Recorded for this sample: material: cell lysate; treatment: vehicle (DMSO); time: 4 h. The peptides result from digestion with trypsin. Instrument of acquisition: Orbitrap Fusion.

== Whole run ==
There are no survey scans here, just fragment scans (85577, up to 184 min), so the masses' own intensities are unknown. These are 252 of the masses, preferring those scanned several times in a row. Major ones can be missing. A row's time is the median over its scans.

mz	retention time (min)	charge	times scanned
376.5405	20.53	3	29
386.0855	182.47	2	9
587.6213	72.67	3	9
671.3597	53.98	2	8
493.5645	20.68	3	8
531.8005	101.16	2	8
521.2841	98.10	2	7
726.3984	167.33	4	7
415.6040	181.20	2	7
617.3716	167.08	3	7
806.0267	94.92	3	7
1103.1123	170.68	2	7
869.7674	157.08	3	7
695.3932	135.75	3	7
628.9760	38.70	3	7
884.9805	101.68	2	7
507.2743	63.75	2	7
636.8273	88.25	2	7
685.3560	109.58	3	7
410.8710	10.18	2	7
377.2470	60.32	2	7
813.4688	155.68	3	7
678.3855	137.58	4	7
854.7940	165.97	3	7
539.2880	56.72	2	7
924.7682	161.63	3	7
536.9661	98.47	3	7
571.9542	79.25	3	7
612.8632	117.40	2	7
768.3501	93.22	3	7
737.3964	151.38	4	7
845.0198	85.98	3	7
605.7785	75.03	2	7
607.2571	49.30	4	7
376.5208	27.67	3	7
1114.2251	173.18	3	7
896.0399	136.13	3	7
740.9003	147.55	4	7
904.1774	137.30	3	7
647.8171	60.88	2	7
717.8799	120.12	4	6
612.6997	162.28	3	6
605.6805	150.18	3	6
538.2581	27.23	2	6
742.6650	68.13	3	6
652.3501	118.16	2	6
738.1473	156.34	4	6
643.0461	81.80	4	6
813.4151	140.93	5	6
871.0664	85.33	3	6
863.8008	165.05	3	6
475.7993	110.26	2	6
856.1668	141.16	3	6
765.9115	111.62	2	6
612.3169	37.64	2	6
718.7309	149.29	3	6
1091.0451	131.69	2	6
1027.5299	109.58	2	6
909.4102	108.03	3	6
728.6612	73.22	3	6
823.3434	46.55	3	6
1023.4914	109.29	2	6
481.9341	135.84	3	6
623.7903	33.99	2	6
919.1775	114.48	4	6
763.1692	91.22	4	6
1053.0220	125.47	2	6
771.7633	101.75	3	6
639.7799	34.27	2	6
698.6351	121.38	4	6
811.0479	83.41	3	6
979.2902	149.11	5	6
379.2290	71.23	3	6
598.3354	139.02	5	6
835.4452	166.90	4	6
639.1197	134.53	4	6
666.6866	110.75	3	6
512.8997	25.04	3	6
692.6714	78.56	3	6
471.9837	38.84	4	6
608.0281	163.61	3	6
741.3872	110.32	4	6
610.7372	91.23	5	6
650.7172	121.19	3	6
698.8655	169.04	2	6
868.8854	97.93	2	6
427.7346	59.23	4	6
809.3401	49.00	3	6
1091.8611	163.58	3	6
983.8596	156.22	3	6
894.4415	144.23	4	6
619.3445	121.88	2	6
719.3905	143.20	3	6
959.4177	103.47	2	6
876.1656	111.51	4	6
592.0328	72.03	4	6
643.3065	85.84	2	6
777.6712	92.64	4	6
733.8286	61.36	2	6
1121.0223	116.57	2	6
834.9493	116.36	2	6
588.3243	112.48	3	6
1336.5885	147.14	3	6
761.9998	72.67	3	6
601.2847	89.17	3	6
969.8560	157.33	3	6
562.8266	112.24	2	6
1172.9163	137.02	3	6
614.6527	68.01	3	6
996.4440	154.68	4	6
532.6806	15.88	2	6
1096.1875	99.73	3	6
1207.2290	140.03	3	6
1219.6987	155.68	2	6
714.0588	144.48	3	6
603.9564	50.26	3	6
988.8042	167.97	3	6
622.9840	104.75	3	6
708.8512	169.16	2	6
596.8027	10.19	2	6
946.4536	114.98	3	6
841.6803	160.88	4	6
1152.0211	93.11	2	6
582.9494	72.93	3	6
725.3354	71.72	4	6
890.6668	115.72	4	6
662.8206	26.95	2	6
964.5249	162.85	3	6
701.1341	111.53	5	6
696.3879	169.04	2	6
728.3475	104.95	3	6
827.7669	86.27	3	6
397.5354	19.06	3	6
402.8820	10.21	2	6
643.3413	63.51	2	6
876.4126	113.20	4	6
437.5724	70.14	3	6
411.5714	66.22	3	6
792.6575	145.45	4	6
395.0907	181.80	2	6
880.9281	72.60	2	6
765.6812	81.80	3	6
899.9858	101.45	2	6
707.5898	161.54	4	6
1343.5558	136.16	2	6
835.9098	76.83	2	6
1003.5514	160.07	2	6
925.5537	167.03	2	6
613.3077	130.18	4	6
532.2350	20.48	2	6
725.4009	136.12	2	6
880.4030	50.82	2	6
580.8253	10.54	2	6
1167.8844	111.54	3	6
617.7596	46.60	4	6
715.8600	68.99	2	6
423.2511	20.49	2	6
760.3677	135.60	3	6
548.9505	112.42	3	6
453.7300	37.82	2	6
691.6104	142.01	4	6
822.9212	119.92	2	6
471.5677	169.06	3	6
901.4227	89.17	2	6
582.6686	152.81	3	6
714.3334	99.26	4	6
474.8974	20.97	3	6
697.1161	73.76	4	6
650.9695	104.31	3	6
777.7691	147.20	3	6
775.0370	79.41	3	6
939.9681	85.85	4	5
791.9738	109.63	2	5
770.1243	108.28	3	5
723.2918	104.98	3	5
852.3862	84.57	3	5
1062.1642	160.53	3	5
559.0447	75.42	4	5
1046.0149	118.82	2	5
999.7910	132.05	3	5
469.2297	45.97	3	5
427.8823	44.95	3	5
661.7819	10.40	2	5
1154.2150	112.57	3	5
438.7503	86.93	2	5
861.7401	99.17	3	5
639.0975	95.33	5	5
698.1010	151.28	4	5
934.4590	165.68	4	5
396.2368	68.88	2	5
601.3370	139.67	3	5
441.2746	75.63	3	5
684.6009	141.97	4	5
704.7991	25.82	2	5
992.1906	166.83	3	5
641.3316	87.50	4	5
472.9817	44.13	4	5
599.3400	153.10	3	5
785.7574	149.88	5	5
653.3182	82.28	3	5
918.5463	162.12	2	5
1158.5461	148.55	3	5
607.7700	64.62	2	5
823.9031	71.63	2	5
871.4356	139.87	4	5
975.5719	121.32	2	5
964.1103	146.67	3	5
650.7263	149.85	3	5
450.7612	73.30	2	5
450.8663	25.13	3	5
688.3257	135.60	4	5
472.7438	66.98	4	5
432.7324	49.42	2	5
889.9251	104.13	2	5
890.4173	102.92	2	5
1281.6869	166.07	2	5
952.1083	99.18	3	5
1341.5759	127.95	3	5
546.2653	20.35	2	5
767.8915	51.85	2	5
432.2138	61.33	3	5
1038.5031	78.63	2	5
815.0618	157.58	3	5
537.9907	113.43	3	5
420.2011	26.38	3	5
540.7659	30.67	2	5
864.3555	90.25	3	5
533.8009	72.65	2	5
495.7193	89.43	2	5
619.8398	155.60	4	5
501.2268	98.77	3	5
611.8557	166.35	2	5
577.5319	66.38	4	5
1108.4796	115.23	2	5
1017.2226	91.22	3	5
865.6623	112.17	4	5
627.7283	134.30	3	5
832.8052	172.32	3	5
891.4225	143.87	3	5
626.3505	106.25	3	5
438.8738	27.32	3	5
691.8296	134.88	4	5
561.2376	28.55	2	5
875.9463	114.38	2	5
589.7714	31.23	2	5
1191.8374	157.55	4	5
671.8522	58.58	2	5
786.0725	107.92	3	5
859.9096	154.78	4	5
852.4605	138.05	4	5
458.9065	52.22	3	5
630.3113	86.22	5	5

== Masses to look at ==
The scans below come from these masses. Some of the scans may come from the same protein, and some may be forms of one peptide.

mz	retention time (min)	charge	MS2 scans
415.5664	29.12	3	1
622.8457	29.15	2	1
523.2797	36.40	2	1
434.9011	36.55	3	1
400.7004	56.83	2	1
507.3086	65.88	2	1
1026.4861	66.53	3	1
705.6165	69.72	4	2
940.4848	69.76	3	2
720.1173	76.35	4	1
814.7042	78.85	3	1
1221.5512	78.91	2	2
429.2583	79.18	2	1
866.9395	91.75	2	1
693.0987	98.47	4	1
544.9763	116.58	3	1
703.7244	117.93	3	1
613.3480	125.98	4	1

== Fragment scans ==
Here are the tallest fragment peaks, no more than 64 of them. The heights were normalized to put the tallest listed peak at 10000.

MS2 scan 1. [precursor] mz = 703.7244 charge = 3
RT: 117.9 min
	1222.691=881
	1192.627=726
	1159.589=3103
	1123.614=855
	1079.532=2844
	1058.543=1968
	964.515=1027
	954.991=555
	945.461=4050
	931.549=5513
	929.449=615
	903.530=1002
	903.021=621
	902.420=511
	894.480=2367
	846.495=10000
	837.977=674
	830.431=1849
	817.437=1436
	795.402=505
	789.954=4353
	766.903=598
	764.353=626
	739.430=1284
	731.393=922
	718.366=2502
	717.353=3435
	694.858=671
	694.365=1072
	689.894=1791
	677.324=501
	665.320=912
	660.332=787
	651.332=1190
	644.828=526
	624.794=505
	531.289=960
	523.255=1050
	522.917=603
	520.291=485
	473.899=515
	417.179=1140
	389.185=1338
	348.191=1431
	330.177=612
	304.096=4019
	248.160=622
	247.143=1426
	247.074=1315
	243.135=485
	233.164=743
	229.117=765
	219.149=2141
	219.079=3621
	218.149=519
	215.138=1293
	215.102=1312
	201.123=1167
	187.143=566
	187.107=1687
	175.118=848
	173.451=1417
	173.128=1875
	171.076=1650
Peak labels: y2 +AK 218.149, y7 894.480, y9 +TK 1123.614, y10 +V 1222.691, y12^2 +GV 689.894, y13^2 +V 739.430, y14^2 +T 789.954, y15^2 +L 846.495, y17^2 +GI 931.549, b2 +DM 247.074, b3 +G 304.096, b4 +I 417.179, y2-NH3 201.123, y15-NH3^2 837.977, a2 219.079, a4 389.185, internal LT-CO 187.143, internal LT 215.138
Rank 1: DMGILTVGVVTKPFRFEAK selected as M+1
Confidence: very high
From: Cell division protein FtsZ (ftsZ, A0A3E2VF26, Enterocloster citroniae)

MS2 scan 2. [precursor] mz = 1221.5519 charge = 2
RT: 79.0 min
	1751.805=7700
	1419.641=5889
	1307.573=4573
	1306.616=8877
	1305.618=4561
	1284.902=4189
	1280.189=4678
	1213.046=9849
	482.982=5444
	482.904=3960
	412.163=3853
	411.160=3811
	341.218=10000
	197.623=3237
Peak labels: y3 +PPK 341.218, y13 1305.618, y14 +N 1419.641, b4-NH3 411.160, precursor-NH3^2 1213.046
Rank 1: QNQGYTPSFNPSSSGSQGYNPPK
Confidence: low
From: Cell division protein FtsZ (ftsZ, A0A3E2VF26, Enterocloster citroniae), if the peptide is right

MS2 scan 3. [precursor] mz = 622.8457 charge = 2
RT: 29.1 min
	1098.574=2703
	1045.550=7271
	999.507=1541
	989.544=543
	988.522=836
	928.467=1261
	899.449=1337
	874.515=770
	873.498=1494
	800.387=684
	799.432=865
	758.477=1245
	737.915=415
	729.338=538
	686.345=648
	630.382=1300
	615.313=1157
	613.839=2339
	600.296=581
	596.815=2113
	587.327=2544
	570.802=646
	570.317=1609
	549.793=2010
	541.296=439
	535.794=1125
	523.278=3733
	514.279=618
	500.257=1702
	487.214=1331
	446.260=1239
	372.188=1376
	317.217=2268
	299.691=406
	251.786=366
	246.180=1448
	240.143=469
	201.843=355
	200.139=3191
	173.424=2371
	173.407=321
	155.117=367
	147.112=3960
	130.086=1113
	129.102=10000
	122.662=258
Peak labels: y1 +K 147.112, y2 +V 246.180, y3 +A 317.217, y4 +E 446.260, y6 +AI 630.382, y7 +K 758.477, y8 +D 873.498, y9 +D 988.522, y10 +G 1045.550, y10^2 523.278, y11^2 +K 587.327, b2 +AK 200.139, b4 +GD 372.188, b5 +D 487.214, b6 +K 615.313, b7 +A 686.345, b8 +I 799.432, b9 +E 928.467, b10 +A 999.507, b10^2 500.257, b11 +V 1098.574, b11^2 549.793, y1-H2O 129.102, y1-NH3 130.086, y10-H2O^2 514.279, precursor-H2O^2 613.839
Rank 1: AKGDDKAIEAVK
Confidence: very high
From: Cell division protein FtsZ (ftsZ, A0A3E2VF26, Enterocloster citroniae)

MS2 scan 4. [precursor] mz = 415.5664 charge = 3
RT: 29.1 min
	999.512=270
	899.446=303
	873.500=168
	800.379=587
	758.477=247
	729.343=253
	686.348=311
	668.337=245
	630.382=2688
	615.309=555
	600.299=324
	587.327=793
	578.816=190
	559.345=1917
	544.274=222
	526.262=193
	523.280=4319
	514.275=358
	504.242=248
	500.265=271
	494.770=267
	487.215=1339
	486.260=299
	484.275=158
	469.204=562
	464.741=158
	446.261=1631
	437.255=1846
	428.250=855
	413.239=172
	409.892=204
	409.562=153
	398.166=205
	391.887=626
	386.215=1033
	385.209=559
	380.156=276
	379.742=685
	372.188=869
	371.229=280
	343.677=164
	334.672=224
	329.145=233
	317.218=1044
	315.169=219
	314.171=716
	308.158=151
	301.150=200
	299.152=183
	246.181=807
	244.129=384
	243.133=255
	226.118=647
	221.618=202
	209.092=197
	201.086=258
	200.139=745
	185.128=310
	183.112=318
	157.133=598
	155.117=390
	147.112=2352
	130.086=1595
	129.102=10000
Same neutral mass as scan 3, in a different charge state and at about the same time. Shared peaks include scan 3's y2, y3, y4, y6, y7, y8, y10^2 and y11^2.
Peak labels: y1 +K 147.112, y2 +V 246.181, y3 +A 317.218, y4 +E 446.261, y5 +I 559.345, y6 +A 630.382, y7 +K 758.477, y7^2 379.742, y8 +D 873.500, y8^2 437.255, y9^2 +D 494.770, y10^2 +G 523.280, y11^2 +K 587.327, y11^3 391.887, b2 +AK 200.139, b4 +GD 372.188, b5 +D 487.215, b6 +K 615.309, b6^2 308.158, b7 +A 686.348, b7^2 343.677, b9^2 +IE 464.741, b10 +A 999.512, y1-H2O 129.102, y1-NH3 130.086, y4-H2O 428.250, y7-NH3^2 371.229, y9-NH3^2 486.260, y10-H2O^2 514.275, y11-NH3^2 578.816, b2-NH3 183.112, b5-H2O 469.204, b6-H2O^2 299.152, b7-H2O 668.337, b7-H2O^2 334.672, precursor-H2O^3 409.562, precursor-NH3^3 409.892, internal AI-CO 157.133, internal AI 185.128, internal EA 201.086, internal IE 243.133, internal DK 244.129, internal KGD 301.150, internal AIE 314.171, internal DKA 315.169, internal AIEA 385.209, internal IEAV 413.239
Rank 1: AKGDDKAIEAVK
Confidence: very high
From: Cell division protein FtsZ (ftsZ, A0A3E2VF26, Enterocloster citroniae)

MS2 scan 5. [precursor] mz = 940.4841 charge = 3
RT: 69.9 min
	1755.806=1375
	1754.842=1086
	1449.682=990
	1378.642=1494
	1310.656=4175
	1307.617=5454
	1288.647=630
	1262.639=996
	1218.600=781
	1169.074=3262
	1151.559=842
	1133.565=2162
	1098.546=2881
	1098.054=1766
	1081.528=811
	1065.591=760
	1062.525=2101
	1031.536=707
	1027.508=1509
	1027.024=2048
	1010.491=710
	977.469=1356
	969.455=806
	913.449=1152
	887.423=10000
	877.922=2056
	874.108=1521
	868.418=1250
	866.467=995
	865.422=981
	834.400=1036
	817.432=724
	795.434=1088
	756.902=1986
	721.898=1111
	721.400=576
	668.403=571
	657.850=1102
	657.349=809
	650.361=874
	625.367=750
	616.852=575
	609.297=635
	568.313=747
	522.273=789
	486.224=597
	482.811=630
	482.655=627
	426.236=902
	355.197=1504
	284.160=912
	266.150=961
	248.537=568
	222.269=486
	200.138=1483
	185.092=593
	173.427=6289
Peak labels: y4 522.273, y5 +S 609.297, y8 +TAS 868.418, y10 +AA 1010.491, y11 +A 1081.528, y13 +PE 1307.617, y14 +A 1378.642, y15 +A 1449.682, y18 +PHA 1754.842, y18^2 877.922, y19^2 +A 913.449, y20^2 +Q 977.469, y21^2 +V 1027.024, y22^2 +A 1062.525, y23^2 +A 1098.054, y24^2 +A 1133.565, y25^2 +A 1169.074, y26^2 +V 1218.600, y28^2 +PS 1310.656, y28^3 874.108, b2 +AK 200.138, b7 625.367, b12 1065.591, b14^2 +PH 650.361, b16^2 +AA 721.400, internal PS 185.092, internal PSV-H2O 266.150, internal PSV 284.160, internal PSVA 355.197, internal PSVAA 426.236
Rank 1: AKPSVAAAAVQAPHAAAPEAAATASSPYSR
Confidence: very high
From: Cell division protein FtsZ (ftsZ, A0A3E2VF26, Enterocloster citroniae)

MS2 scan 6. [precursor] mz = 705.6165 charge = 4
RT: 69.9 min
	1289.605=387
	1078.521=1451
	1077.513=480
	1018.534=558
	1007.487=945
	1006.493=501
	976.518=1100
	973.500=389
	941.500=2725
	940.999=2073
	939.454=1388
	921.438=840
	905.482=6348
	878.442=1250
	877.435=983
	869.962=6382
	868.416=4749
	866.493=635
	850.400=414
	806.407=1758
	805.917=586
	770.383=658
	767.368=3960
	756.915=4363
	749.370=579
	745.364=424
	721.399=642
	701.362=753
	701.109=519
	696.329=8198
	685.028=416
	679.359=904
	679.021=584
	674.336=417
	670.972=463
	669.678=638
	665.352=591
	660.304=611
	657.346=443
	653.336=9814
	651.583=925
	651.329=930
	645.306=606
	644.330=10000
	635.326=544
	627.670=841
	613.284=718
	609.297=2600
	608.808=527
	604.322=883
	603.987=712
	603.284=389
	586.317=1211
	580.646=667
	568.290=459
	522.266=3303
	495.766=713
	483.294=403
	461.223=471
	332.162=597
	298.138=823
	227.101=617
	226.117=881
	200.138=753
The same neutral mass as scan 5, at another charge and at about the same time. Recurring here: that scan's b2, b16^2, y4, y5 and y8.
Peak labels: y4 522.266, y5 +S 609.297, y6 +S 696.329, y7 +A 767.368, y8 +T 868.416, y9 +A 939.454, b2 +AK 200.138, b5 +PSV 483.294, b16^2 721.399, b17^2 +A 756.915, b19^2 +PE 869.962, b20^2 +A 905.482, b20^3 603.987, b21^2 +A 940.999, b21^3 627.670, b22^2 +A 976.518, b23^3 +T 685.028, y8-H2O 850.400, y9-H2O 921.438, y9-H2O^2 461.223, y13-H2O 1289.605, y13-H2O^2 645.306, b23-NH3^2 1018.534, precursor-H2O^4 701.109, precursor-NH3^4 701.362, internal PE 227.101, internal APE 298.138, b20^3 iso1 604.322, b21^2 iso1 941.500
Rank 1: AKPSVAAAAVQAPHAAAPEAAATASSPYSR
Confidence: high
From: Cell division protein FtsZ (ftsZ, A0A3E2VF26, Enterocloster citroniae)

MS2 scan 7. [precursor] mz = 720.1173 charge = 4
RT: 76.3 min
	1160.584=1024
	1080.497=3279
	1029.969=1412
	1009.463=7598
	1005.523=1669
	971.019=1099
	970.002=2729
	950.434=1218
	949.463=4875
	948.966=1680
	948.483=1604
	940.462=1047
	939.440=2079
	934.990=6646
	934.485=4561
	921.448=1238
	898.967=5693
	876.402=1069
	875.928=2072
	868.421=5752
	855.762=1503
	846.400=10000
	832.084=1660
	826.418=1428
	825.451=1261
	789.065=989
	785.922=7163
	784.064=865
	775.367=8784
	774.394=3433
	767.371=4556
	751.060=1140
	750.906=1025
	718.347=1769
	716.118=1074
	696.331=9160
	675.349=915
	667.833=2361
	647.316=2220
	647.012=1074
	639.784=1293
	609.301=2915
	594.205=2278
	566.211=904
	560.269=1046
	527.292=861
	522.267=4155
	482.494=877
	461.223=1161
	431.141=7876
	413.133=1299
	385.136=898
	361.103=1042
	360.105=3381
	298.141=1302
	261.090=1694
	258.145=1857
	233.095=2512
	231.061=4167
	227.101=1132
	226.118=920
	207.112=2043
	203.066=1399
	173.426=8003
Peak labels: y4 522.267, y5 +S 609.301, y6 +S 696.331, y7 +A 767.371, y8 +T 868.421, y9 +A 939.440, b2 +AK(cm) 258.145, b9 825.451, b17^2 785.922, b19^2 +PE 898.967, b20^2 +A 934.485, b21^2 +A 970.002, b21^3 647.012, b22^2 +A 1005.523, y9-H2O 921.448, y9-H2O^2 461.223, y25-NH3^2 1160.584, internal APE 298.141, b20^2 iso1 934.990
Rank 1: AK(cm)PSVAAAAVQAPHAAAPEAAATASSPYSR
Confidence: low
From: Cell division protein FtsZ (ftsZ, A0A3E2VF26, Enterocloster citroniae), if the peptide is right

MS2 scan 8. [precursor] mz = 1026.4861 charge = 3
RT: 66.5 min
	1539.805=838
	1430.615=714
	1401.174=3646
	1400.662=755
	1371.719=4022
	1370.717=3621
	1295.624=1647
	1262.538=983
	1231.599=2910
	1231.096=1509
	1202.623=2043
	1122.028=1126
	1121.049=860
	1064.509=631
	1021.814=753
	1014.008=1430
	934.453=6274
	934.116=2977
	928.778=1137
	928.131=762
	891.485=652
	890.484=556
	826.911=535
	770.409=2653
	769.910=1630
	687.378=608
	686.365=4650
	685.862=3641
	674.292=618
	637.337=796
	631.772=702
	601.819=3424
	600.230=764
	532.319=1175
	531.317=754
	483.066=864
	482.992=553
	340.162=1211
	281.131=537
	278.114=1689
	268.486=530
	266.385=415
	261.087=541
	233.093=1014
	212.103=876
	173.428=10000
Peak labels: y8 890.484, y11 +PSQ 1202.623, y11^2 601.819, y12^2 +A 637.337, y13 +P 1370.717, y13^2 685.862, y15^2 +PA 769.910, y22^2 1121.049, y24^2 +GY 1231.096, y27^2 +PNQ 1400.662, y27^3 934.116, b2 +YN 278.114, b6 674.292, b2-NH3 261.087, internal PNQ 340.162, y13^2 iso1 686.365, y15^2 iso1 770.409, y27^3 iso1 934.453, y24^2 iso1 1231.599, y13 iso1 1371.719
Rank 1: YNPNQGYNTGSTQNPAPAPSQSFRPAANK
Confidence: high
From: Cell division protein FtsZ (ftsZ, A0A3E2VF26, Enterocloster citroniae)

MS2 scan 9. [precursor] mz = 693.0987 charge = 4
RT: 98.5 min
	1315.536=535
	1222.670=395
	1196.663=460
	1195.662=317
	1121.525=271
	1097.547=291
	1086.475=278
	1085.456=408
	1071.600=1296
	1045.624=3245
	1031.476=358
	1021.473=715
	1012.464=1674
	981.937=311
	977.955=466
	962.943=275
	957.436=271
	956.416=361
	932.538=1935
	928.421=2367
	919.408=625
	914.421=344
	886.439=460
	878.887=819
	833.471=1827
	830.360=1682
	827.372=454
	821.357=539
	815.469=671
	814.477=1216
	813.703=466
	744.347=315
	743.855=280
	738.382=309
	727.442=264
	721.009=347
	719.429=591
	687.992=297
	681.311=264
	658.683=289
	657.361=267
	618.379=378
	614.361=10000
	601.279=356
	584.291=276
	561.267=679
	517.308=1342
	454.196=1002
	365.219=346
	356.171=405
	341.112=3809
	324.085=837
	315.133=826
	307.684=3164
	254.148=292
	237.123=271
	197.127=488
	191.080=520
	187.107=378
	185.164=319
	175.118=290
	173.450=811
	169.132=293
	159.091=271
Peak labels: y1 +R 175.118, y5 517.308, y6 +P 614.361, y6^2 307.684, y7 +L 727.442, y8 +S 814.477, b3 +AFH 356.171, b5 +LD 584.291, b7 +QD 827.372, b8 +E 956.416, b9 +E 1085.456, b11 +TE 1315.536, b14^2 +KSE 830.360, b15^2 +P 878.887, b16^2 +V 928.421, b17^2 +V 977.955, b18^2 +S 1021.473, b18^3 681.311, y16-H2O^2 833.471, b14-H2O^2 821.357, b16-H2O^2 919.408, b18-H2O^2 1012.464, internal PV-CO 169.132, internal VS 187.107, internal PV 197.127, internal PGV 254.148
Rank 1: AFHLDQDEETEKSEPVVSLPGVVSR selected as M+1
Confidence: very high
From: inorganic diphosphatase (CLOSTASPAR_05424, C0D826, [Clostridium] asparagiforme)

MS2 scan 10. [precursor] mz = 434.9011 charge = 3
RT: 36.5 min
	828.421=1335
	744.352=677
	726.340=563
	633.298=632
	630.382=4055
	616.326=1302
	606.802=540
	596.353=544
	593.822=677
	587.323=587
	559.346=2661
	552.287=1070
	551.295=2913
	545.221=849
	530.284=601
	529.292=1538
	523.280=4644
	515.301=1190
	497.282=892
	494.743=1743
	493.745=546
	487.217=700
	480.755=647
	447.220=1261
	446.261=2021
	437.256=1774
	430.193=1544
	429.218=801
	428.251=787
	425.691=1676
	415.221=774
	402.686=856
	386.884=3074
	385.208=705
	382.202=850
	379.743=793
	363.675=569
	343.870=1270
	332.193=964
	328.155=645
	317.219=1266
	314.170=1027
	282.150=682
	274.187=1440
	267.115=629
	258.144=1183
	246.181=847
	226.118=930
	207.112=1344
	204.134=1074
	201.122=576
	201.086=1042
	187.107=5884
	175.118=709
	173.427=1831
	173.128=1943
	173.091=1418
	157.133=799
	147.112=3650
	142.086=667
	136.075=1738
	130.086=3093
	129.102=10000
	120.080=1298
Compared with scan 4, this peptide measures about 58.00 Da heavier. The peaks in common include that scan's y2, y3, y4, y5, y6, y7^2, y8^2 and y10^2. Shifted by that mass, divided by the ion's charge: that scan's b2 to 258.144, b4 to 430.193, b5 to 545.221, b7 to 744.352, b9^2 to 493.745.
Peak labels: y1 +K 147.112, y2 +V 246.181, y3 +A 317.219, y4 +E 446.261, y5 +I 559.346, y6 +A 630.382, y7^2 +K 379.743, y8^2 +D 437.256, y10^2 +GD 523.280, y11^2 +K(cm) 616.326, b2 +AK(cm) 258.144, b4 +GD 430.193, b5 +D 545.221, b7 +KA 744.352, b8^2 +I 429.218, b9^2 +E 493.745, y1-H2O 129.102, y1-NH3 130.086, y4-H2O 428.251, b6-H2O^2 328.155, b7-H2O 726.340, b7-H2O^2 363.675, internal AIE 314.170, internal AIEA 385.208
Rank 1: AK(cm)GDDKAIEAVK
Confidence: moderate
From: Cell division protein FtsZ (ftsZ, A0A3E2VF26, Enterocloster citroniae), if the peptide is right

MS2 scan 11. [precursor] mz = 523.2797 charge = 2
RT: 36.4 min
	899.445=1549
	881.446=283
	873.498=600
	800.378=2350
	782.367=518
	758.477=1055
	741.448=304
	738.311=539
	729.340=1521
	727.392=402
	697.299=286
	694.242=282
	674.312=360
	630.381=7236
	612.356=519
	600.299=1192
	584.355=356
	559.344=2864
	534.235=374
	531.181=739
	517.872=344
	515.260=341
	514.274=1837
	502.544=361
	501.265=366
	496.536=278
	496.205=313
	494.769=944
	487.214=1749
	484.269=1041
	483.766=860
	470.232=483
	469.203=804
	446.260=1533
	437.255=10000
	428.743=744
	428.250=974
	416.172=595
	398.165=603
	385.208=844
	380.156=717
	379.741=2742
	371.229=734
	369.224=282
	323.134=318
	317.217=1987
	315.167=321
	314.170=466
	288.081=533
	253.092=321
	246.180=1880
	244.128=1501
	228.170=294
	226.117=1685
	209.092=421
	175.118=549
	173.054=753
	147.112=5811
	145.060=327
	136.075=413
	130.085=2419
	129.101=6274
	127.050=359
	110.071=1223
Against scan 3, the neutral mass is about 199.13 Da lighter. Recurring here: scan 3's y1, y2, y3, y4, y6, y7 and y8. Moved by the same mass: that scan's b4 to 173.054 (b2 here), b5 to 288.081 (b3 here), b7 to 487.214 (b5 here), b8 to 600.299 (b6 here), b9 to 729.340 (b7 here).
Peak labels: y1 +K 147.112, y2 +V 246.180, y3 +A 317.217, y4 +E 446.260, y5 +I 559.344, y6 +A 630.381, y7 +K 758.477, y7^2 379.741, y8 +D 873.498, y8^2 437.255, y9^2 +D 494.769, b2 +GD 173.054, b3 +D 288.081, b5 +KA 487.214, b6 +I 600.299, b7 +E 729.340, b8 +A 800.378, b9 +V 899.445, y1-H2O 129.101, y1-NH3 130.085, y2-H2O 228.170, y4-H2O 428.250, y7-NH3 741.448, y7-NH3^2 371.229, y8-NH3^2 428.743, b4-H2O 398.165, b5-H2O 469.203, b8-H2O 782.367, a2 145.060, precursor-H2O^2 514.274, internal DK 244.128, internal AIE 314.170, internal DKA 315.167, internal AIEA 385.208
Rank 1: GDDKAIEAVK
Confidence: very high
From: Cell division protein FtsZ (ftsZ, A0A3E2VF26, Enterocloster citroniae)

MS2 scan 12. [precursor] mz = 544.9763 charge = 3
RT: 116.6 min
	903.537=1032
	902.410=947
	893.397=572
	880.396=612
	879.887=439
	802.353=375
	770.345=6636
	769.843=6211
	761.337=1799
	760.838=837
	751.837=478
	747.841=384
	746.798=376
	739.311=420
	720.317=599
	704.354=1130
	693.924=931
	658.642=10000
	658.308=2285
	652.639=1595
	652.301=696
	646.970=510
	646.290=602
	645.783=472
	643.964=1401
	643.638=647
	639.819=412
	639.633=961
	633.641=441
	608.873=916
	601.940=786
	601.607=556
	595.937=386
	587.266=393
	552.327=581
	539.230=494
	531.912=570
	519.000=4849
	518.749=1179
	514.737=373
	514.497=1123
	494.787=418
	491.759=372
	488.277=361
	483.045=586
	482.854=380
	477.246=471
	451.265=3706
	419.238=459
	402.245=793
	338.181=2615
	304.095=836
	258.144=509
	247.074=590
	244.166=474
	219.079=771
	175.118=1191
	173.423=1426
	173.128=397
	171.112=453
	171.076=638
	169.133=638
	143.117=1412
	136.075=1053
Peak labels: y1 +R 175.118, y3 +PF 419.238, y8 903.537, y10^2 +TV 552.327, y11^2 +L 608.873, y13^2 +GI 693.924, b2 +DM 247.074, b3 +G 304.095, a2 219.079
Rank 1: DMGILTVGVVTKPFR
Confidence: moderate
From: Cell division protein FtsZ (ftsZ, A0A3E2VF26, Enterocloster citroniae), if the peptide is right

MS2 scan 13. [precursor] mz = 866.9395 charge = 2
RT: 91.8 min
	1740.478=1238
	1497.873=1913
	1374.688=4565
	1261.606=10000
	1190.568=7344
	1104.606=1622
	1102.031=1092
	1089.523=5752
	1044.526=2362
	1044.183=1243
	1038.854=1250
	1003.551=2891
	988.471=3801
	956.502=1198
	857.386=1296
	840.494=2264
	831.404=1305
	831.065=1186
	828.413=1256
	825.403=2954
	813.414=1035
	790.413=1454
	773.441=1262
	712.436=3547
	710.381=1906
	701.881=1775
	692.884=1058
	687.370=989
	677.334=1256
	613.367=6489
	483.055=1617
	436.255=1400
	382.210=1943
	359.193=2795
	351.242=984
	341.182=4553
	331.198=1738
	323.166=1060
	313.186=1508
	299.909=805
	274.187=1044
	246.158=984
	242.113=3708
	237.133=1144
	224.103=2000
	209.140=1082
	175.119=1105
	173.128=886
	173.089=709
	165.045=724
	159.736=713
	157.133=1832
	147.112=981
Peak labels: y1 +R 175.119, y2 +A 246.158, y6 710.381, y7 +D 825.403, y8 +Y 988.471, y9 +T 1089.523, y10 +T 1190.568, y11 +A 1261.606, y12 +I 1374.688, b4 359.193, b3-H2O 242.113, b4-H2O 341.182, a4 331.198
Rank 1: GTTVIATTYDTYTVAR
Confidence: very high
From: inorganic diphosphatase (CLOSTASPAR_05424, C0D826, [Clostridium] asparagiforme)

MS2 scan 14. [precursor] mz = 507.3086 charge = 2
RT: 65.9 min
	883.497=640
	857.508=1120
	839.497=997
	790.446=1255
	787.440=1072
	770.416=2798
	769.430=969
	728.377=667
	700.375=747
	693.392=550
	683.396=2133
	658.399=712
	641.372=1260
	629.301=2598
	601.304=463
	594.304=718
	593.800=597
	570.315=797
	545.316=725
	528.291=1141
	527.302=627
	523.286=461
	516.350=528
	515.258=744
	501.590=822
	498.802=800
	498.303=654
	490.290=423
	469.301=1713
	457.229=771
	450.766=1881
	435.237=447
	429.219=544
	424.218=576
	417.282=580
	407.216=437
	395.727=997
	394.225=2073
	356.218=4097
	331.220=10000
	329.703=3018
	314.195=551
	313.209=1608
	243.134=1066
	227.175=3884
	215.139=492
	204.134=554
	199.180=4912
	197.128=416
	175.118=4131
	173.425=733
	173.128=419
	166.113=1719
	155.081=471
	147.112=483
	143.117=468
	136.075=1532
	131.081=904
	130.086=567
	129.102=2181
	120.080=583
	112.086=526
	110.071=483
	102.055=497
Peak labels: y1 +R 175.118, y2 +R 331.220, y4 +VD 545.316, y5 +I 658.399, y5^2 329.703, y6 +E 787.440, y6^2 394.225, y7^2 +L 450.766, b2 +LL 227.175, b3 +E 356.218, b4 +I 469.301, b6 +VD 683.396, b7 +R 839.497, y2-H2O 313.209, y2-NH3 314.195, y3-NH3 429.219, y4-H2O 527.302, y4-NH3 528.291, y5-NH3 641.372, y6-H2O 769.430, y6-NH3 770.416, y7-NH3 883.497, a2 199.180, precursor-H2O^2 498.303, internal LE-CO 215.139, internal LE 243.134, internal EIVD 457.229, Imm-E 102.055, Imm-R-NH3 112.086, precursor-H2O^2 iso1 498.802
Rank 1: LLEIVDRR
Confidence: very high
From: Cell division protein FtsZ (ftsZ, A0A3E2VF26, Enterocloster citroniae)
Likely interfering peptide: RAGTENVPGIVGYGK, charge 3, m/z 506.61; its peaks: y1 147.112, y2 204.134, y4 424.218, b5 515.258, y5 523.286, b6 629.301, y7 693.392, y8 790.446

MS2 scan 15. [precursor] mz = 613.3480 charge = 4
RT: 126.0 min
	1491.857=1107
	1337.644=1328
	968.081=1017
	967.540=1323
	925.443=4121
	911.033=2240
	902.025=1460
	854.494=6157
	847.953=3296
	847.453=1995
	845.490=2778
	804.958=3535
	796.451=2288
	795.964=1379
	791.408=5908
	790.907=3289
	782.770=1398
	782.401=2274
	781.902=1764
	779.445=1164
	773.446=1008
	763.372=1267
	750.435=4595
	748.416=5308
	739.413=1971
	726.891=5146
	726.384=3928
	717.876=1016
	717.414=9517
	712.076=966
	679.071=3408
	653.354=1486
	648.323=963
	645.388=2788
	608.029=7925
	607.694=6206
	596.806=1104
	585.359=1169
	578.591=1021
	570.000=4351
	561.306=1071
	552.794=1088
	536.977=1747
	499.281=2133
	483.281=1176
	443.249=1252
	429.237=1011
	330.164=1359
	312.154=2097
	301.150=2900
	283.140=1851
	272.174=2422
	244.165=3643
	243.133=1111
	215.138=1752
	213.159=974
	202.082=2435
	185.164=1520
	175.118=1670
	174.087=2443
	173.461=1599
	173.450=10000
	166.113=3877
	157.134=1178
Peak labels: y1 +R 175.118, y2^2 +R 166.113, y9^2 585.359, y12^2 +PND 748.416, y12^3 499.281, y13^2 +I 804.958, y13^3 536.977, y14^2 +V 854.494, y14^3 570.000, y15^2 +I 911.033, y15^3 607.694, y16^3 +L 645.388, y17^3 +T 679.071, y18^3 +D 717.414, y19^3 +V 750.435, y20^3 +S 779.445, b2 +NS 202.082, b3 +V 301.150, y12-H2O^2 739.413, y13-H2O^2 795.964, y13-NH3^2 796.451, y14-H2O^2 845.490, y15-H2O^2 902.025, b3-H2O 283.140, a2 174.087, internal IV-CO 185.164, internal IV 213.159, internal TL 215.138, internal LE 243.133, internal DTL-H2O 312.154, internal DTL 330.164, internal DTLI 443.249, y15^3 iso1 608.029
Rank 1: NSVDTLIVIPNDRLLEIVDRR
Confidence: very high
From: Cell division protein FtsZ (ftsZ, A0A3E2VF26, Enterocloster citroniae)

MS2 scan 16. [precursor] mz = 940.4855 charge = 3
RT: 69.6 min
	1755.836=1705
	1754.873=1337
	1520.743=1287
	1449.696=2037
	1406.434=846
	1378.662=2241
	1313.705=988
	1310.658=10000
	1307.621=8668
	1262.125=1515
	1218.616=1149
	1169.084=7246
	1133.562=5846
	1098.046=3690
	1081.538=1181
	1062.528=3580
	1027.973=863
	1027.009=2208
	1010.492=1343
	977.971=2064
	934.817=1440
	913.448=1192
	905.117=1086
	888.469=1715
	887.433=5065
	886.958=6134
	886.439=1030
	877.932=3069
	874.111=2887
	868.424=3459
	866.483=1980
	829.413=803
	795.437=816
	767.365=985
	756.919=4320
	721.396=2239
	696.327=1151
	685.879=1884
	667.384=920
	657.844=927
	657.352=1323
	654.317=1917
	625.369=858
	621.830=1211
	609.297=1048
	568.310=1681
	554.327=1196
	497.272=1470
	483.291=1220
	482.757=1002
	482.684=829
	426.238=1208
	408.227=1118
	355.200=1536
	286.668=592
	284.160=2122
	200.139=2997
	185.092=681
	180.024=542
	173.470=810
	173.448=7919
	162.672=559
The same neutral mass as scan 6, at another charge and at about the same time. Recurring here: scan 6's b2, b5, b16^2, b17^2, y5, y6, y7 and y8.
Peak labels: y5 609.297, y6 +S 696.327, y7 +A 767.365, y8 +T 868.424, y10 +AA 1010.492, y11 +A 1081.538, y13 +PE 1307.621, y13^2 654.317, y14 +A 1378.662, y15 +A 1449.696, y16 +A 1520.743, y17^2 +H 829.413, y18 +P 1754.873, y18^2 877.932, y19^2 +A 913.448, y21^2 +VQ 1027.009, y22^2 +A 1062.528, y23^2 +A 1098.046, y24^2 +A 1133.562, y25^2 +A 1169.084, y26^2 +V 1218.616, y27^2 +S 1262.125, y28^2 +P 1310.658, y28^3 874.111, b2 +AK 200.139, b5 +PSV 483.291, b6 +A 554.327, b7 +A 625.369, b15^2 685.879, b16^2 +A 721.396, b17^2 +A 756.919, precursor-NH3^3 934.817, internal PS 185.092, internal PSV 284.160, internal PSVA 355.200, internal PSVAA 426.238, internal PSVAAA 497.272
Rank 1: AKPSVAAAAVQAPHAAAPEAAATASSPYSR
Confidence: very high
From: Cell division protein FtsZ (ftsZ, A0A3E2VF26, Enterocloster citroniae)

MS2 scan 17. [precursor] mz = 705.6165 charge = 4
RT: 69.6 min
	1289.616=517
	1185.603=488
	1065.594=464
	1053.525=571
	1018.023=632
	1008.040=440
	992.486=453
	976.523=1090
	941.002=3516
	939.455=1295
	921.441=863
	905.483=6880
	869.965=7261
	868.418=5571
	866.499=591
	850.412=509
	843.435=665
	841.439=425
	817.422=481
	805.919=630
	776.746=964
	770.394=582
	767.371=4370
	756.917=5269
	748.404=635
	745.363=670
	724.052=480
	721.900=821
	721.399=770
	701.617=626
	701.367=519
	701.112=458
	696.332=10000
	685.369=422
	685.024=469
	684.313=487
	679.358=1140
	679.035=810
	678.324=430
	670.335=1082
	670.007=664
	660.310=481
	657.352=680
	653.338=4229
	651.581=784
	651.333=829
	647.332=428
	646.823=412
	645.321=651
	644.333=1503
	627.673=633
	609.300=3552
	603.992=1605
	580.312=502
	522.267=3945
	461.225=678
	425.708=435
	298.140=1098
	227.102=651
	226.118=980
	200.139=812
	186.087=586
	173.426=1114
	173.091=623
The same precursor as scan 6 and at about the same time. The peaks in common include that scan's b21^3, b22^2, y4, y5, y6, y7, y8 and y9.
Peak labels: y4 522.267, y5 +S 609.300, y6 +S 696.332, y7 +A 767.371, y8 +T 868.418, y9 +A 939.455, b2 +AK 200.139, b16^2 721.399, b17^2 +A 756.917, b19^2 +PE 869.965, b19^3 580.312, b20^2 +A 905.483, b20^3 603.992, b21^2 +A 941.002, b21^3 627.673, b22^2 +A 976.523, y6-H2O 678.324, y8-H2O 850.412, y8-H2O^2 425.708, y9-H2O 921.441, y9-H2O^2 461.225, y10-H2O 992.486, y13-H2O 1289.616, y22-H2O^2 1053.525, b17-NH3^2 748.404, precursor-H2O^4 701.112, internal AT 173.091, internal PE 227.102, internal APE 298.140, precursor-H2O^4 iso1 701.367, precursor-H2O^4 iso2 701.617, b16^2 iso1 721.900
Rank 1: AKPSVAAAAVQAPHAAAPEAAATASSPYSR
Confidence: high
From: Cell division protein FtsZ (ftsZ, A0A3E2VF26, Enterocloster citroniae)

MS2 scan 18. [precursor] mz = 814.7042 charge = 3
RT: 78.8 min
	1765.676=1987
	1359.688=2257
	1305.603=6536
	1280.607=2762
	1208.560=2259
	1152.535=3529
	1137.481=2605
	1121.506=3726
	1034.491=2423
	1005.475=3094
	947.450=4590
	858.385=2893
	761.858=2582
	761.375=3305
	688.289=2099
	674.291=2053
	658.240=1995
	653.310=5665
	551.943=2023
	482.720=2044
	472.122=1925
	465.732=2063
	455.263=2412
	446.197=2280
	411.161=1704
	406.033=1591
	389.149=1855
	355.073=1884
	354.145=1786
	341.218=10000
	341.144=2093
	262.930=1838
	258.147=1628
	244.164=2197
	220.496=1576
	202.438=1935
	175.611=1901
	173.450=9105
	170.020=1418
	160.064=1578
Peak labels: y2 +PK 244.164, y3 +P 341.218, y4 +N 455.263, y9 947.450, y10 +S 1034.491, y11 +S 1121.506, y12 +S 1208.560, y13 +P 1305.603, y13^2 653.310, b10 1137.481, b3-NH3 354.145, b4-NH3 411.161, b6-H2O 674.291, b8-H2O 858.385
Rank 1: QNQGYTPSFNPSSSGSQGYNPPK
Confidence: high
From: Cell division protein FtsZ (ftsZ, A0A3E2VF26, Enterocloster citroniae)

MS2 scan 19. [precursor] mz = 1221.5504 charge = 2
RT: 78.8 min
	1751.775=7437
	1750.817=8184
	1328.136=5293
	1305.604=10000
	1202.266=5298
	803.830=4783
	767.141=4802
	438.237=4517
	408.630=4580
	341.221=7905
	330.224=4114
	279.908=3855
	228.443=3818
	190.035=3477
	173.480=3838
Peak labels: y3 +PPK 341.221, y13 1305.604, y17 1750.817, y4-NH3 438.237
Rank 1: QNQGYTPSFNPSSSGSQGYNPPK
Confidence: low
From: Cell division protein FtsZ (ftsZ, A0A3E2VF26, Enterocloster citroniae), if the peptide is right

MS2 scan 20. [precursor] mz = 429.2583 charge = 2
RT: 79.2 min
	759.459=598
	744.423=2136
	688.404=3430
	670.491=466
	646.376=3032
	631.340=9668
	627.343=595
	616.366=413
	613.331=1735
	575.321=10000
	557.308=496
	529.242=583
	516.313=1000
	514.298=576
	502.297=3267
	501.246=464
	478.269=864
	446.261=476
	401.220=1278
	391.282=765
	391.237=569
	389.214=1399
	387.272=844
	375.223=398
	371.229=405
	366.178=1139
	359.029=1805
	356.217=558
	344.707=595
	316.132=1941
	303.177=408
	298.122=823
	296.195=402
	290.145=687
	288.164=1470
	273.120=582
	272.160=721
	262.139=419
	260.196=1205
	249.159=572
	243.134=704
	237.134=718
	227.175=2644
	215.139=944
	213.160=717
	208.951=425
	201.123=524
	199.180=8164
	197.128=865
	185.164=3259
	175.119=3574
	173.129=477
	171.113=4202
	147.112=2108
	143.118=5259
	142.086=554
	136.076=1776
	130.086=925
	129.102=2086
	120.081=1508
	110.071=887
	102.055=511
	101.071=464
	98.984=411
Relative to scan 14, this peptide measures about 156.10 Da lighter. Shared peaks include scan 14's b2, b3 and y1. Shifted by that mass: that scan's y4 to 389.214 (y3 here), y5 to 502.297 (y4 here), y6 to 631.340 (y5 here).
Peak labels: y1 +R 175.119, y2 +D 290.145, y3 +V 389.214, y4 +I 502.297, y5 +E 631.340, y6 +L 744.423, b2 +LL 227.175, b3 +E 356.217, y2-NH3 273.120, y5-H2O 613.331, a2 199.180, Imm-E 102.055
Rank 1: LLEIVDR
Confidence: very high
From: Cell division protein FtsZ (ftsZ, A0A3E2VF26, Enterocloster citroniae)

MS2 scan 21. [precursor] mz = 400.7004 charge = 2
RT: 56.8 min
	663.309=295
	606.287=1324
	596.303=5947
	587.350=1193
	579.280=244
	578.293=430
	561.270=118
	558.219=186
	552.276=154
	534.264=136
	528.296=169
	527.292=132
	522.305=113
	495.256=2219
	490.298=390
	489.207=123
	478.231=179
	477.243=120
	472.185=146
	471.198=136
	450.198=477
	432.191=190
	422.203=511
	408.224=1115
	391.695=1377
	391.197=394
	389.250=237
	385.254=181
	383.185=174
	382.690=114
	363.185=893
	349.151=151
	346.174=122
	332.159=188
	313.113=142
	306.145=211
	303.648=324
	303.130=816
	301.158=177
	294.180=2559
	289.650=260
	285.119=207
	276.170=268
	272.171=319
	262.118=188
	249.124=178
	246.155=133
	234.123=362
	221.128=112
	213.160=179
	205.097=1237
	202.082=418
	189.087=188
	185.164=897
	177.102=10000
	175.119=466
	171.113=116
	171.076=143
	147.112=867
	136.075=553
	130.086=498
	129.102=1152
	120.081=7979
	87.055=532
Peak labels: y1 +K 147.112, y2 +F 294.180, y3 +N 408.224, y4 +S 495.256, y5 +T 596.303, b2 +GF 205.097, b3 +T 306.145, y1-H2O 129.102, y1-NH3 130.086, y2-H2O 276.170, y3-NH3 391.197, y4-H2O 477.243, y4-NH3 478.231, y5-H2O 578.293, y5-NH3 579.280, y5-H2O^2 289.650, y6-H2O^2 363.185, b5-H2O 489.207, a2 177.102, precursor-H2O^2 391.695, internal TS-H2O 171.076, internal TS 189.087, internal SN 202.082, internal FT-CO 221.128, internal NF-CO 234.123, internal FT 249.124, internal NF 262.118, internal TSN-H2O 285.119, internal TSN 303.130, internal SNF 349.151, internal FTSN 450.198, Imm-N 87.055, Imm-F 120.081
Rank 1: GFTSNFK
Confidence: very high
From: Cell division protein FtsZ (ftsZ, A0A3E2VF26, Enterocloster citroniae)

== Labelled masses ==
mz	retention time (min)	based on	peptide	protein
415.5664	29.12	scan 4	AKGDDKAIEAVK	ftsZ
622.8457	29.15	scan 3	AKGDDKAIEAVK	ftsZ
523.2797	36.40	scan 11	GDDKAIEAVK	ftsZ
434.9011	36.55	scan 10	AK(cm)GDDKAIEAVK (uncertain)	ftsZ, if the peptide is right
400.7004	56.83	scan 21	GFTSNFK	ftsZ
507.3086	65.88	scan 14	LLEIVDRR	ftsZ
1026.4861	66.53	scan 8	YNPNQGYNTGSTQNPAPAPSQSFRPAANK	ftsZ
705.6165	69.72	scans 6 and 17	AKPSVAAAAVQAPHAAAPEAAATASSPYSR	ftsZ
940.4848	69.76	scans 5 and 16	AKPSVAAAAVQAPHAAAPEAAATASSPYSR	ftsZ
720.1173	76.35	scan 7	AK(cm)PSVAAAAVQAPHAAAPEAAATASSPYSR (only a guess)	ftsZ, if the peptide is right
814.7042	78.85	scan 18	QNQGYTPSFNPSSSGSQGYNPPK	ftsZ
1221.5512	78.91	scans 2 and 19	QNQGYTPSFNPSSSGSQGYNPPK (uncertain)	ftsZ, if the peptide is right
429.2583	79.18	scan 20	LLEIVDR	ftsZ
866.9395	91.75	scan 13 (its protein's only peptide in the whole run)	GTTVIATTYDTYTVAR	inorganic diphosphatase (C0D826) (rests on one peptide)
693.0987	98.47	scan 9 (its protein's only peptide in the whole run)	AFHLDQDEETEKSEPVVSLPGVVSR selected as M+1	inorganic diphosphatase (C0D826) (rests on one peptide)
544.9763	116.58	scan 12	DMGILTVGVVTKPFR (uncertain)	ftsZ, if the peptide is right
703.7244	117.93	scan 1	DMGILTVGVVTKPFRFEAK selected as M+1	ftsZ
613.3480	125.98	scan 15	NSVDTLIVIPNDRLLEIVDRR	ftsZ

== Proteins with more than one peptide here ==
- Scans 1, 3, 4, 5, 6, 8, 11, 14, 15, 16, 17, 18, 20 and 21: 10 peptides of Cell division protein FtsZ (ftsZ, A0A3E2VF26, Enterocloster citroniae). These scans cover residues 124-142, 157-177, 232-243 and 329-417 of its 431 residues. Scans 2, 7, 10, 12 and 19 may belong here too.
- Scans 9 and 13: 2 peptides of inorganic diphosphatase (CLOSTASPAR_05424, C0D826, [Clostridium] asparagiforme). These scans cover residues 229-244 and 518-542 of its 556 residues.